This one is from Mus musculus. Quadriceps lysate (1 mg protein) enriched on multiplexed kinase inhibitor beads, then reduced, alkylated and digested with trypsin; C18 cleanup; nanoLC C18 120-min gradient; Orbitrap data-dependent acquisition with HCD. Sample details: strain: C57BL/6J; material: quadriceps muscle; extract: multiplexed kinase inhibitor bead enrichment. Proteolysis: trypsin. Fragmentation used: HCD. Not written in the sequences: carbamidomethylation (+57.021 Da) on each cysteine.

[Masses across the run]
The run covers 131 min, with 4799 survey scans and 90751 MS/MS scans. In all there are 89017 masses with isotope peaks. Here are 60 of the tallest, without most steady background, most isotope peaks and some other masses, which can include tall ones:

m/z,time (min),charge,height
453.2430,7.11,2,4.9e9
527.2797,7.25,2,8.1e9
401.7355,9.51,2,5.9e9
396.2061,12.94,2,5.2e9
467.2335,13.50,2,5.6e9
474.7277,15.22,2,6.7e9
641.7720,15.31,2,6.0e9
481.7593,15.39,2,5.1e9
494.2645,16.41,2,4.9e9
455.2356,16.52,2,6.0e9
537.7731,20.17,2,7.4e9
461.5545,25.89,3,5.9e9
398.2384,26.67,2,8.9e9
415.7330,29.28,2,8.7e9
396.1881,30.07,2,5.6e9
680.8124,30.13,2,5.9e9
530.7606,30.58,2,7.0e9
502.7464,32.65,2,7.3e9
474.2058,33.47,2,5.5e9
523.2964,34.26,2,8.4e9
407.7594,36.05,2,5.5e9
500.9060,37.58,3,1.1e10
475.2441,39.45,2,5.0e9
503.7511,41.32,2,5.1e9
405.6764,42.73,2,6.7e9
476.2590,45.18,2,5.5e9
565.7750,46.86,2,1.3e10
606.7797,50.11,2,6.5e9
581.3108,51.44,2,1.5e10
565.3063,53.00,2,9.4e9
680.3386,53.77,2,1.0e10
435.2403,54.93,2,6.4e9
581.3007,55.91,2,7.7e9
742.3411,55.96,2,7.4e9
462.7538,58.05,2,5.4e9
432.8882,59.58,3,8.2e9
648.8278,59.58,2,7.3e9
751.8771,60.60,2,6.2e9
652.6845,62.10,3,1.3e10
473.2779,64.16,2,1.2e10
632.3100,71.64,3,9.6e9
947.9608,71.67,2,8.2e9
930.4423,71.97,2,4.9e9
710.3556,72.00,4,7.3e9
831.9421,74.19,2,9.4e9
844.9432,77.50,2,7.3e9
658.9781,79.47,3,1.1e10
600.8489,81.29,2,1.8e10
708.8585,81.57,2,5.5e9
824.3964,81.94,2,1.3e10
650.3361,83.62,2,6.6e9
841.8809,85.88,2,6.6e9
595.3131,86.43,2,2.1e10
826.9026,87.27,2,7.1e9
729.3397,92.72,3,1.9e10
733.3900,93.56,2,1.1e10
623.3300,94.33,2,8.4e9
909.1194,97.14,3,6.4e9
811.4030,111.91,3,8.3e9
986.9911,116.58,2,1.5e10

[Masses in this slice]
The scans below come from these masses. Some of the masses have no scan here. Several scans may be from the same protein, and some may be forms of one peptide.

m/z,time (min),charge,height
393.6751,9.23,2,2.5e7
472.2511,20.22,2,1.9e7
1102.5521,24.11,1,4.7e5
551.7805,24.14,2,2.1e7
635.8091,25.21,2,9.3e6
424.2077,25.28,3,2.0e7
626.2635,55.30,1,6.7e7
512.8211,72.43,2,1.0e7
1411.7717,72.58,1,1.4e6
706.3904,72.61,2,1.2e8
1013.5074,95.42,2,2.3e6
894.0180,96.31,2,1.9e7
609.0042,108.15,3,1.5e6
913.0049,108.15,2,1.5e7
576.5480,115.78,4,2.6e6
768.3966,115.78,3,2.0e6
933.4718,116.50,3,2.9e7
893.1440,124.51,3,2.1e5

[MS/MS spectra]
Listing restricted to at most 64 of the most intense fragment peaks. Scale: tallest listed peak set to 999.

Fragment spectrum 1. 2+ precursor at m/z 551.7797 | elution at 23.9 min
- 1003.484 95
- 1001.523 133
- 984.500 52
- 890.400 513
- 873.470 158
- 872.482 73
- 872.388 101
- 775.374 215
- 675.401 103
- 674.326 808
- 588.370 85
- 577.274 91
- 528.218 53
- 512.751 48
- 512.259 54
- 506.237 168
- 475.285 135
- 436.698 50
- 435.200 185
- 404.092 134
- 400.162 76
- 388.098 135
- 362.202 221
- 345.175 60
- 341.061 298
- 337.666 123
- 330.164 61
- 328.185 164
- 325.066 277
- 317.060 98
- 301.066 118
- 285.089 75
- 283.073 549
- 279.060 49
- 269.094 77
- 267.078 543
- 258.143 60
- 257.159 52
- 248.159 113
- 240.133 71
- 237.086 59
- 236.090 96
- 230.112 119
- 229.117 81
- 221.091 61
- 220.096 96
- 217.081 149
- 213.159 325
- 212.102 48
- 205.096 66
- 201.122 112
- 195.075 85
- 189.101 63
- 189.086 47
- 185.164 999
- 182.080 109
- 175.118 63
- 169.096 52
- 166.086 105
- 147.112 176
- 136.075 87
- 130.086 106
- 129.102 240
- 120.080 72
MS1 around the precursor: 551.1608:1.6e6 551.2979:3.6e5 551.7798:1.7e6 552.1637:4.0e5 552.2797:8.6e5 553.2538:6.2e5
Plausible peptides:
  VLDTPAACQK - 99%
Ion assignments:
129.10 → y1-18
130.09 → y1-17
147.11 → y1
169.10 → PA internal
185.16 → a2
189.09 → DT-28 internal
201.12 → LD-28 internal
213.16 → b2
217.08 → DT internal
229.12 → LD internal
240.13 → PAA internal
257.16 → y2-18
258.14 → y2-17
328.19 → b3
330.16 → LDT internal
337.67 → y6^2+
400.16 → PAAC internal
435.20 → y3
436.70 → y8-18^2+
506.24 → y4
528.22 → PAACQ internal
577.27 → y5
674.33 → y6
775.37 → y7
872.39 → y8-18
890.40 → y8
1003.48 → y9

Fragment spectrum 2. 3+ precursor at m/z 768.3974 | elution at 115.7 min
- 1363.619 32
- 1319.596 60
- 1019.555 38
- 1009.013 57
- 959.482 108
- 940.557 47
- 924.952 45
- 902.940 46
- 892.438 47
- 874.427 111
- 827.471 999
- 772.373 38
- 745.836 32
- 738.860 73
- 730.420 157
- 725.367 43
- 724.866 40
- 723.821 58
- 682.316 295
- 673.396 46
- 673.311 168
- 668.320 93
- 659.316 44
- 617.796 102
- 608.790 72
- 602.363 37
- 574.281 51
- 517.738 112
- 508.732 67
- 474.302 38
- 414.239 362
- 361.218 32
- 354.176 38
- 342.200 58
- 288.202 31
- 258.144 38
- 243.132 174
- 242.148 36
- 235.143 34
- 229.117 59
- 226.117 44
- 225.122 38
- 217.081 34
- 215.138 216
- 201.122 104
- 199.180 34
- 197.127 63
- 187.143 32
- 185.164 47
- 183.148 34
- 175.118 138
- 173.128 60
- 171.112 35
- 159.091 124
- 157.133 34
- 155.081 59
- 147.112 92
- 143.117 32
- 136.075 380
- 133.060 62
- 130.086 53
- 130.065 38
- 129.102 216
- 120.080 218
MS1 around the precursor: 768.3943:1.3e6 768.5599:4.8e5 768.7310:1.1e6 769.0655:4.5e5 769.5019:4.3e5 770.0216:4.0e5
Plausible peptides:
  ELVITPEVDLSEIPGAQISVR with a potassium ion in place of a proton (+37.956 Da); the site is not settled - 90%
Ion assignments:
155.08 → PG internal
173.13 → LS-28 internal
175.12 → y1
201.12 → LS internal
215.14 → a2
217.08 → SE internal
225.12 → b2-18
226.12 → PGA internal
229.12 → DL internal
242.15 → QI internal
243.13 → b2
342.20 → b3
354.18 → PGAQ internal
361.22 → y3
414.24 → y8^2+
474.30 → y4
602.36 → y5
673.40 → y6
730.42 → y7
827.47 → y8
874.43 → y16^2+
924.95 → y17^2+
940.56 → y9
1363.62 → b12

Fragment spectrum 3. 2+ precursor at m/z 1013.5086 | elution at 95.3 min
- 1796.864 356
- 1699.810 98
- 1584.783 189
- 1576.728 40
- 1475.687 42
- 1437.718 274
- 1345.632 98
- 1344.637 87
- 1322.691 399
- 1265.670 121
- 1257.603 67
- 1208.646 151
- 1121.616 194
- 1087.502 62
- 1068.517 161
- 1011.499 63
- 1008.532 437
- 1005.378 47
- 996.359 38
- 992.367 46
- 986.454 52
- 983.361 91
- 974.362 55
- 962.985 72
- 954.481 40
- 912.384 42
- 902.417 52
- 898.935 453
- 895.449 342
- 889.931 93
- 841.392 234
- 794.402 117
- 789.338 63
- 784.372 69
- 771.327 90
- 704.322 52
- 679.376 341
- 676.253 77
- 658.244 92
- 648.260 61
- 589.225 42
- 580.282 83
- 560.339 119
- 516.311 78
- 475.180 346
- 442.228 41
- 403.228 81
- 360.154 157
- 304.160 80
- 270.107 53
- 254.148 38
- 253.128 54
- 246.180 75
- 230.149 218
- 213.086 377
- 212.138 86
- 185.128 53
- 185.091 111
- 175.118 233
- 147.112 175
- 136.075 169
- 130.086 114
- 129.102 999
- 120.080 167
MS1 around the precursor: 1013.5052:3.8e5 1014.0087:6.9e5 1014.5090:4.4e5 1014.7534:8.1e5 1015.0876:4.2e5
Plausible peptides:
  TKPDFDGGSIITDYLVER - 99%
Ion assignments:
120.08 → immonium F
136.08 → immonium Y
175.12 → y1
185.09 → PD-28 internal
212.14 → b2-18
213.09 → PD internal
230.15 → b2
304.16 → y2
360.15 → PDF internal
403.23 → y3
442.23 → b4
475.18 → PDFD internal
516.31 → y4
589.23 → PDFDGG internal
679.38 → y5
704.32 → b6
794.40 → y6
889.93 → y16-18^2+
895.45 → y7
898.94 → y16^2+
962.99 → y17^2+
1008.53 → y8
1121.62 → y9
1208.65 → y10
1265.67 → y11
1322.69 → y12
1437.72 → y13
1584.78 → y14
1699.81 → y15
1796.86 → y16

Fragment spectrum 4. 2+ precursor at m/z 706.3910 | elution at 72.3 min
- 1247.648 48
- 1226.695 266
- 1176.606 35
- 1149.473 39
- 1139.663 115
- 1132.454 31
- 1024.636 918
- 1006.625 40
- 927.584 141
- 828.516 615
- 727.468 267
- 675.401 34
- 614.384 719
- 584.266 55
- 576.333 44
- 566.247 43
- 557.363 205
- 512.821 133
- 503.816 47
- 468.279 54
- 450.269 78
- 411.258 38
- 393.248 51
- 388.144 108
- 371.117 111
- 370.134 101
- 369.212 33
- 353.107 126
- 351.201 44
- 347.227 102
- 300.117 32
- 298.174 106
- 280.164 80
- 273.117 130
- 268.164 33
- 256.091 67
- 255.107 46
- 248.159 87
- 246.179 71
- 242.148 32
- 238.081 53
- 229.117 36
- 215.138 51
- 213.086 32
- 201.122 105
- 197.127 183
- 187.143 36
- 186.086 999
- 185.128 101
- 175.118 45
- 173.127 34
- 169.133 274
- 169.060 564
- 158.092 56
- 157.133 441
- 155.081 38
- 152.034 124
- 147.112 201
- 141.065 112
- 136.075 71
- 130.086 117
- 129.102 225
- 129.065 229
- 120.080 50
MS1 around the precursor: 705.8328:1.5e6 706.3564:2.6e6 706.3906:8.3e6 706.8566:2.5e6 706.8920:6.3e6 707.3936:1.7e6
Plausible peptides:
  GQSDPVTIGPLTVK - 99%
Ion assignments:
129.10 → y1-18
130.09 → y1-17
147.11 → y1
155.08 → GP internal
158.09 → a2
169.06 → b2-17
169.13 → PV-28 internal
173.13 → VT-28 internal
186.09 → b2
187.14 → TI-28 internal
197.13 → PV internal
201.12 → VT internal
213.09 → DP internal
215.14 → TI internal
246.18 → y2
255.11 → b3-18
256.09 → b3-17
268.16 → IGP internal
273.12 → b3
280.16 → PVT-18 internal
298.17 → PVT internal
300.12 → SDP internal
347.23 → y3
369.21 → TIGP internal
370.13 → b4-18
371.12 → b4-17
388.14 → b4
411.26 → PVTI internal
468.28 → PVTIG internal
503.82 → y10-18^2+
512.82 → y10^2+
557.36 → y5
584.27 → b6
614.38 → y6
727.47 → y7
828.52 → y8
927.58 → y9
1006.63 → y10-18
1024.64 → y10
1139.66 → y11
1226.70 → y12
1247.65 → b13-18

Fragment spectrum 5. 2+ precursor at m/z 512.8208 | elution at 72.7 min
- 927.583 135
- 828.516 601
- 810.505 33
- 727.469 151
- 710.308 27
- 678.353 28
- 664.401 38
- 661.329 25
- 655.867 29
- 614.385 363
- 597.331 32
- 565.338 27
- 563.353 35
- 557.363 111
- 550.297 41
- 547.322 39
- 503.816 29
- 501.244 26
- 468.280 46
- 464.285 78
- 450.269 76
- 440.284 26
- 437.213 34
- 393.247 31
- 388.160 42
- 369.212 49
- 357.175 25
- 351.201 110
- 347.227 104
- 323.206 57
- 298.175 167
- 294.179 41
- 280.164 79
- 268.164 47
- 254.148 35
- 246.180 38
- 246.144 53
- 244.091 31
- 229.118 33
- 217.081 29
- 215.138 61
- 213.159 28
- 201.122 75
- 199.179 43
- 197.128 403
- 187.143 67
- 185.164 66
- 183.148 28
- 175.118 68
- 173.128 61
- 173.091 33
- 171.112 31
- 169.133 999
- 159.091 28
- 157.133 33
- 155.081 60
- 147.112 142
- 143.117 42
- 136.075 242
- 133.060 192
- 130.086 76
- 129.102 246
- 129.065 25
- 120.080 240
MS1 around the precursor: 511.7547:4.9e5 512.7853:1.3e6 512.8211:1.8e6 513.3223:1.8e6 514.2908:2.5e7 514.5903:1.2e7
Compared with scan 4, this peptide measures about 387.14 Da lighter. The peaks in common include that scan's y1, y2, y3, y5, y6, y7, y8 and y9. Moved by the same mass: that scan's b6 to 197.13 (b2 here).
Plausible peptides:
  PVTIGPLTVK - 99%
Ion assignments:
129.10 → y1-18
130.09 → y1-17
143.12 → IG-28 internal
147.11 → y1
155.08 → GP internal
169.13 → a2
171.11 → IG internal
173.13 → VT-28 internal
187.14 → TI-28 internal
197.13 → b2
201.12 → VT internal
215.14 → TI internal
246.18 → y2
268.16 → IGP internal
280.16 → b3-18
298.18 → b3
347.23 → y3
369.21 → TIGP internal
393.25 → b4-18
440.28 → a5
450.27 → b5-18
468.28 → b5
503.82 → precursor-18^2+
547.32 → b6-18
557.36 → y5
565.34 → b6
614.39 → y6
727.47 → y7
810.51 → y8-18
828.52 → y8
927.58 → y9

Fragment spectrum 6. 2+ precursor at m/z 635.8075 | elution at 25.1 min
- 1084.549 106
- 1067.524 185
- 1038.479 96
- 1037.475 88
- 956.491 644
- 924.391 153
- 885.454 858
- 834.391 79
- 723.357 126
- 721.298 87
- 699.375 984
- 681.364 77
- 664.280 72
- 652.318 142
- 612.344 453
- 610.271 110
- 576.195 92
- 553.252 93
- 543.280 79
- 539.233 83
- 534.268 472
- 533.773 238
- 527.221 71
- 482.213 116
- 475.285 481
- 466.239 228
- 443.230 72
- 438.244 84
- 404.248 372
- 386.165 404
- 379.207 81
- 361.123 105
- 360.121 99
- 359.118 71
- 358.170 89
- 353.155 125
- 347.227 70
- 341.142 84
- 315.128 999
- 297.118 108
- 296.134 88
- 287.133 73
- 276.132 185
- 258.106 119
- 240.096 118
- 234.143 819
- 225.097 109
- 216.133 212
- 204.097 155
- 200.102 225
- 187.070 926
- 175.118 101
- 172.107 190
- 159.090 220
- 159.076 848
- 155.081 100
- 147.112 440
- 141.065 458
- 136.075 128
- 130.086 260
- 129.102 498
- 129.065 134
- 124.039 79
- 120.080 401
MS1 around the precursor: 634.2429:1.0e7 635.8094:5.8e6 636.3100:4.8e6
Plausible peptides:
  GEQAWSHAGISK - 99%
Ion assignments:
129.07 → AG internal
129.10 → y1-18
130.09 → y1-17
147.11 → y1
159.08 → a2
159.09 → immonium W
172.11 → QA-28 internal
187.07 → b2
200.10 → QA internal
216.13 → y2-18
225.10 → SH internal
234.14 → y2
240.10 → EQ-18 internal
258.11 → EQ internal
287.13 → a3
296.13 → SHA internal
297.12 → b3-18
315.13 → b3
347.23 → y3
353.16 → SHAG internal
358.17 → a4
379.21 → HAGI internal
386.17 → b4
404.25 → y4
443.23 → y8^2+
475.29 → y5
482.21 → AWSH internal
533.77 → y10-18^2+
534.27 → y10-17^2+
612.34 → y6
681.36 → y7-18
699.38 → y7
885.45 → y8
924.39 → b9
956.49 → y9
1037.48 → b10
1038.48 → b10 M+1
1067.52 → y10-17
1084.55 → y10

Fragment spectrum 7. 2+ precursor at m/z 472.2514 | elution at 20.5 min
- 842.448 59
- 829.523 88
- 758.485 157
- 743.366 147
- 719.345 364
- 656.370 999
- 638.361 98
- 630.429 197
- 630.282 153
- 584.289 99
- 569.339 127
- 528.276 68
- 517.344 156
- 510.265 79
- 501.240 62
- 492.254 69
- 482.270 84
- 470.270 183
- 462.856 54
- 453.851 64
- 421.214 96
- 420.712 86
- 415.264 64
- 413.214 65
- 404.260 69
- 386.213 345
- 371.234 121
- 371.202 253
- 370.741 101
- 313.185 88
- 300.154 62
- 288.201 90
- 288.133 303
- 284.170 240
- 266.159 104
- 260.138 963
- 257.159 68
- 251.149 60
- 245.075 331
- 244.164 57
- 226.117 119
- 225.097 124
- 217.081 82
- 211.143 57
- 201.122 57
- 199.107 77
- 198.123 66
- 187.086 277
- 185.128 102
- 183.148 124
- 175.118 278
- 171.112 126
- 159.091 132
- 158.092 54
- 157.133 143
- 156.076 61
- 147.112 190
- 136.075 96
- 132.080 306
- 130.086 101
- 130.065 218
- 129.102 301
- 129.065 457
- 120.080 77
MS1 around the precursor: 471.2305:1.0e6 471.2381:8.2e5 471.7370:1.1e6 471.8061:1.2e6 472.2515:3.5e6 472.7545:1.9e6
Plausible peptides:
  TWSVVSHK - 99%
Ion assignments:
129.10 → y1-18
130.09 → y1-17
147.11 → y1
159.09 → immonium W
260.14 → a2
266.16 → y2-18
284.17 → y2
288.13 → b2
371.20 → y3
413.21 → y7-17^2+
470.27 → y4
569.34 → y5
638.36 → y6-18
656.37 → y6
842.45 → y7
Looks chimeric with: TPLEDPNR [z=2] - y1 175.12, b2 199.11, y3 386.21, y4 501.24, y5 630.28, y6 743.37

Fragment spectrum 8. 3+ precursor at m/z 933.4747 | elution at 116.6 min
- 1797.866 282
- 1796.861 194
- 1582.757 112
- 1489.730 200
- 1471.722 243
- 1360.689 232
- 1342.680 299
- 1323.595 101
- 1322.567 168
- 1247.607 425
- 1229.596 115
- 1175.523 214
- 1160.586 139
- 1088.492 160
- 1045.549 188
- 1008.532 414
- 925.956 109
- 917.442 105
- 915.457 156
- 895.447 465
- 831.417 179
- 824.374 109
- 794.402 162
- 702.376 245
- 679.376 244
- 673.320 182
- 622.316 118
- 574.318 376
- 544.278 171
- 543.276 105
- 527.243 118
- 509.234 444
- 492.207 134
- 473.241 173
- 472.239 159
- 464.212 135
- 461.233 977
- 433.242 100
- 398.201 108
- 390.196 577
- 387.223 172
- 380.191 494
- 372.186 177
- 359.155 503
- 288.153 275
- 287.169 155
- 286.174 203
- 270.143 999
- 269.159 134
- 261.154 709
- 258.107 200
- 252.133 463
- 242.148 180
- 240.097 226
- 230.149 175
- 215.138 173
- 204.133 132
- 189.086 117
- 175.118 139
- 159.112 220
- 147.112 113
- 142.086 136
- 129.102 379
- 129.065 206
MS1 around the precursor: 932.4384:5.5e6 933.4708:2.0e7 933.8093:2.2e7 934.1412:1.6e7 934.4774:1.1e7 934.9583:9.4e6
Against scan 3, this peptide measures about 772.40 Da heavier. Recurring here: that scan's y1, y5, y6, y7, y8 and y16.
Plausible peptides:
  TSVVLSWTKPDFDGGSIITDYLVER - 90%
Ion assignments:
175.12 → y1
189.09 → b2
270.14 → b3-18
286.17 → SVV internal
288.15 → b3
387.22 → b4
679.38 → y5
794.40 → y6
895.45 → y7
1008.53 → y8
1796.86 → y16
1797.87 → y16 M+1

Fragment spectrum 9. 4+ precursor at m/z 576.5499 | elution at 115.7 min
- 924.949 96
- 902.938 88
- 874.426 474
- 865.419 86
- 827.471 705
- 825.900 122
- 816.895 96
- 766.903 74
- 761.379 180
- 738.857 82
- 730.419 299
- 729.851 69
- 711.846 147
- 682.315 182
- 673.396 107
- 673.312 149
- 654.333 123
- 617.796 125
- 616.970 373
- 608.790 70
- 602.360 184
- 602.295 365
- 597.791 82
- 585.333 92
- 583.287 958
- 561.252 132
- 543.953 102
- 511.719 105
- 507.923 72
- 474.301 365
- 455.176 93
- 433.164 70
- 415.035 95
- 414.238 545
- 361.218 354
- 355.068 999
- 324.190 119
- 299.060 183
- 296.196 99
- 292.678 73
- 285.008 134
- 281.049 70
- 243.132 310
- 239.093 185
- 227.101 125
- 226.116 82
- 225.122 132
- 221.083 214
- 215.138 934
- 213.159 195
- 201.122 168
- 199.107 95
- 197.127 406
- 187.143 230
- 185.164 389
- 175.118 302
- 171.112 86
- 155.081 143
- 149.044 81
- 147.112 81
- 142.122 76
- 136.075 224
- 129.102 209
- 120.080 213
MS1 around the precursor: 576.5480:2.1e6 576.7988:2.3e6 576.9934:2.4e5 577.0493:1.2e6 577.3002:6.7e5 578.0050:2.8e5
The same neutral mass as scan 2, in a different charge state and at about the same time. A modification may sit on another residue here, which would move the fragments between the two sites. The peaks in common include that scan's y4, y5, y6, y7, y8, y8^2+, y16^2+ and y17^2+.
Plausible peptides:
  ELVITPEVDLSEIPGAQISVR and a calcium ion in place of two protons (+37.947 Da), position not fixed by the fragments - 90%
Ion assignments:
155.08 → PG internal
171.11 → TP-28 internal
175.12 → y1
185.16 → LV-28 internal
199.11 → TP internal
201.12 → LS internal
213.16 → LV internal
215.14 → a2
225.12 → b2-18
226.12 → PGA internal
227.10 → PE internal
243.13 → b2
292.68 → y5-18^2+
324.19 → b3-18
361.22 → y3
414.24 → y8^2+
474.30 → y4
585.33 → y5-17
597.79 → y11^2+
602.36 → y5
654.33 → y12^2+
673.40 → y6
711.85 → y13^2+
730.42 → y7
761.38 → y14^2+
816.90 → y15-18^2+
825.90 → y15^2+
827.47 → y8
865.42 → y16-18^2+
874.43 → y16^2+
924.95 → y17^2+

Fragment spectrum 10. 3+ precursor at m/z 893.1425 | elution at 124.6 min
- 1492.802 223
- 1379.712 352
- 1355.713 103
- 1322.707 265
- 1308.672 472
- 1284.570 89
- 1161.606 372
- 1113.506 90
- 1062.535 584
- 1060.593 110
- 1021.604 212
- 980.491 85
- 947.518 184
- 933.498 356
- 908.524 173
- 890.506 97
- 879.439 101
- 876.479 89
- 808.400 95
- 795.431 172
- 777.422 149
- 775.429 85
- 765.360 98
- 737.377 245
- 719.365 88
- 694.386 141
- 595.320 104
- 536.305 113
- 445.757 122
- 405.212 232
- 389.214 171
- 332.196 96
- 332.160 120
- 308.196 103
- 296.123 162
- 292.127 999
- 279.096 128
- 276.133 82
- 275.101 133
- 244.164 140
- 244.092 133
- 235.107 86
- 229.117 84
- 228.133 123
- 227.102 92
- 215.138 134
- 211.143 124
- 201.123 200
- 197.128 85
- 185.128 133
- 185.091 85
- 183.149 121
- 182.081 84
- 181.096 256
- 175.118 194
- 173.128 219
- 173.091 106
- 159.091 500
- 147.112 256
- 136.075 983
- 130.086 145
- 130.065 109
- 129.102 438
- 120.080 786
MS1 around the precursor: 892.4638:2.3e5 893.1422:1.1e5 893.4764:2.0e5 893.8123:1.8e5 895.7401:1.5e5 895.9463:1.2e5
Plausible peptides:
  HVSLGTVTLLWDPPLIDGGSPIINY - 90%
Ion assignments:
136.08 → immonium Y
159.09 → immonium W
182.08 → y1
279.10 → y2-17
296.12 → y2
308.20 → PPL internal
389.21 → b8-18^2+
445.76 → b9-18^2+
536.31 → PPLID internal
595.32 → b6
694.39 → b7
777.42 → b8-18
795.43 → b8
890.51 → b9-18
908.52 → b9
1021.60 → b10
1161.61 → y11
1322.71 → b12
1355.71 → y13

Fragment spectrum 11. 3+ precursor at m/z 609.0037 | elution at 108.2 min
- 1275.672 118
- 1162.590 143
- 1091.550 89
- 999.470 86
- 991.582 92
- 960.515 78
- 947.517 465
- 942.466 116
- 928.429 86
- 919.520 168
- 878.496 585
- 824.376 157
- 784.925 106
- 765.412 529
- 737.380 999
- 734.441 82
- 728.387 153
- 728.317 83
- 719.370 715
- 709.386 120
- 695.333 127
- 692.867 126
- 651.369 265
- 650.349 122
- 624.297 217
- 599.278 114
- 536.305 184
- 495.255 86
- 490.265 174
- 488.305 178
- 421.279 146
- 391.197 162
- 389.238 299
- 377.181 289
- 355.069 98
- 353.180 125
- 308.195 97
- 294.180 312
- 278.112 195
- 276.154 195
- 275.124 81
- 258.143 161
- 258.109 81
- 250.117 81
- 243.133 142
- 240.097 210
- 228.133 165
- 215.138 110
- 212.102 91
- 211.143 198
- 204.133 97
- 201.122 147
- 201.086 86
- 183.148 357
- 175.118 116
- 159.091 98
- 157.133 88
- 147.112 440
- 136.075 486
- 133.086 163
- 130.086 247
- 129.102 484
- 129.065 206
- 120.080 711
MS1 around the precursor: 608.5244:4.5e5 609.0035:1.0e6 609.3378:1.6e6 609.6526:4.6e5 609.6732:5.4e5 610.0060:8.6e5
Plausible peptides:
  PPLIDGGSPIINYVIEK - 99%
Ion assignments:
129.10 → y1-18
130.09 → y1-17
136.08 → immonium Y
147.11 → y1
183.15 → PL-28 internal
211.14 → PL internal
215.14 → IE-28 internal
228.13 → IN internal
243.13 → IE internal
250.12 → NY-28 internal
258.14 → y2-18
276.15 → y2
278.11 → NY internal
308.20 → b3
377.18 → NYV internal
389.24 → y3
391.20 → INY internal
421.28 → b4
488.31 → y4
490.27 → INYV internal
536.31 → b5
650.35 → b7
651.37 → y5
709.39 → a8
719.37 → b8-18
737.38 → b8
765.41 → y6
878.50 → y7
919.52 → a10
947.52 → b10
991.58 → y8

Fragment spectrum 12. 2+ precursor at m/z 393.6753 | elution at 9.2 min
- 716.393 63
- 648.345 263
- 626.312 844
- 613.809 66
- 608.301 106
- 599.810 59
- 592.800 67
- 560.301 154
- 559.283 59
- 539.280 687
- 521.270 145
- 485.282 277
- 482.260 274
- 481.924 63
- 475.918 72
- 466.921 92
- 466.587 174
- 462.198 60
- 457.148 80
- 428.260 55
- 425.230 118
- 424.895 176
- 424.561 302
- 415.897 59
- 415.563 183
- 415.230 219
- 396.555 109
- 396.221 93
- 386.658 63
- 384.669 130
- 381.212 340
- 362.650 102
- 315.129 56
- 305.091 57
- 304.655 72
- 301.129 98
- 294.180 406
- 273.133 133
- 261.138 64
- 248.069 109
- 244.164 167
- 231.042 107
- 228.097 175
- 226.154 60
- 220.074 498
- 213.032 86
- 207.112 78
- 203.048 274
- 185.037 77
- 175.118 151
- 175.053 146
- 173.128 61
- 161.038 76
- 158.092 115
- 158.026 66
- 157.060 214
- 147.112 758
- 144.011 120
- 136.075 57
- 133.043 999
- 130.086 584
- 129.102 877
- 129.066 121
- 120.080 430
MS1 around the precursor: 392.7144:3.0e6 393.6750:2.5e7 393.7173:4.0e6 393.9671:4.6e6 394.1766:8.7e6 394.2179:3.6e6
Plausible peptides:
  CSGTSFK - 99%
Ion assignments:
120.08 → immonium F
129.10 → y1-18
130.09 → y1-17
133.04 → a1
147.11 → y1
220.07 → a2
248.07 → b2
261.14 → y5-18^2+
294.18 → y2
304.66 → y6-18^2+
305.09 → b3
381.21 → y3
384.67 → precursor-18^2+
482.26 → y4
521.27 → y5-18
539.28 → y5
608.30 → y6-18
626.31 → y6

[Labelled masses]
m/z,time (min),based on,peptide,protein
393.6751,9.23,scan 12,CSGTSFK,Ttn
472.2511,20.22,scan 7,TWSVVSHK,Ttn
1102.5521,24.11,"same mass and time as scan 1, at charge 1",VLDTPAACQK,Ttn
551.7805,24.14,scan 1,VLDTPAACQK,Ttn
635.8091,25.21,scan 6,GEQAWSHAGISK,Ttn
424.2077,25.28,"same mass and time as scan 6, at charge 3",GEQAWSHAGISK,Ttn
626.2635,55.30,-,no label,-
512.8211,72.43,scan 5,PVTIGPLTVK,Ttn
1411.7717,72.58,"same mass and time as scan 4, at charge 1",GQSDPVTIGPLTVK,Ttn
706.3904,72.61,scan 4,GQSDPVTIGPLTVK,Ttn
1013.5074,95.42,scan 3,TKPDFDGGSIITDYLVER,Ttn
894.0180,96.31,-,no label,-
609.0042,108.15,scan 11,PPLIDGGSPIINYVIEK,Ttn
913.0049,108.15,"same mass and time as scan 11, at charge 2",PPLIDGGSPIINYVIEK,Ttn
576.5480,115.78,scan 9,ELVITPEVDLSEIPGAQISVR + a calcium ion in place of two protons (+37.947 Da) (site open),Ttn
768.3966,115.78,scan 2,ELVITPEVDLSEIPGAQISVR + a potassium ion in place of a proton (+37.956 Da) (site open),Ttn
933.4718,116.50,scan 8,TSVVLSWTKPDFDGGSIITDYLVER,Ttn
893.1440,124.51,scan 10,HVSLGTVTLLWDPPLIDGGSPIINY,Ttn

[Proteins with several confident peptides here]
- Scans 1, 2, 3, 4, 5, 6, 7, 8, 9, 10, 11 and 12: 11 peptides of Titin (Ttn, A2ASS6). These scans cover residues 29151-29160, 29165-29193, 29200-29214, 29266-29290, 29294-29305 and 29331-29365 of its 35213 residues.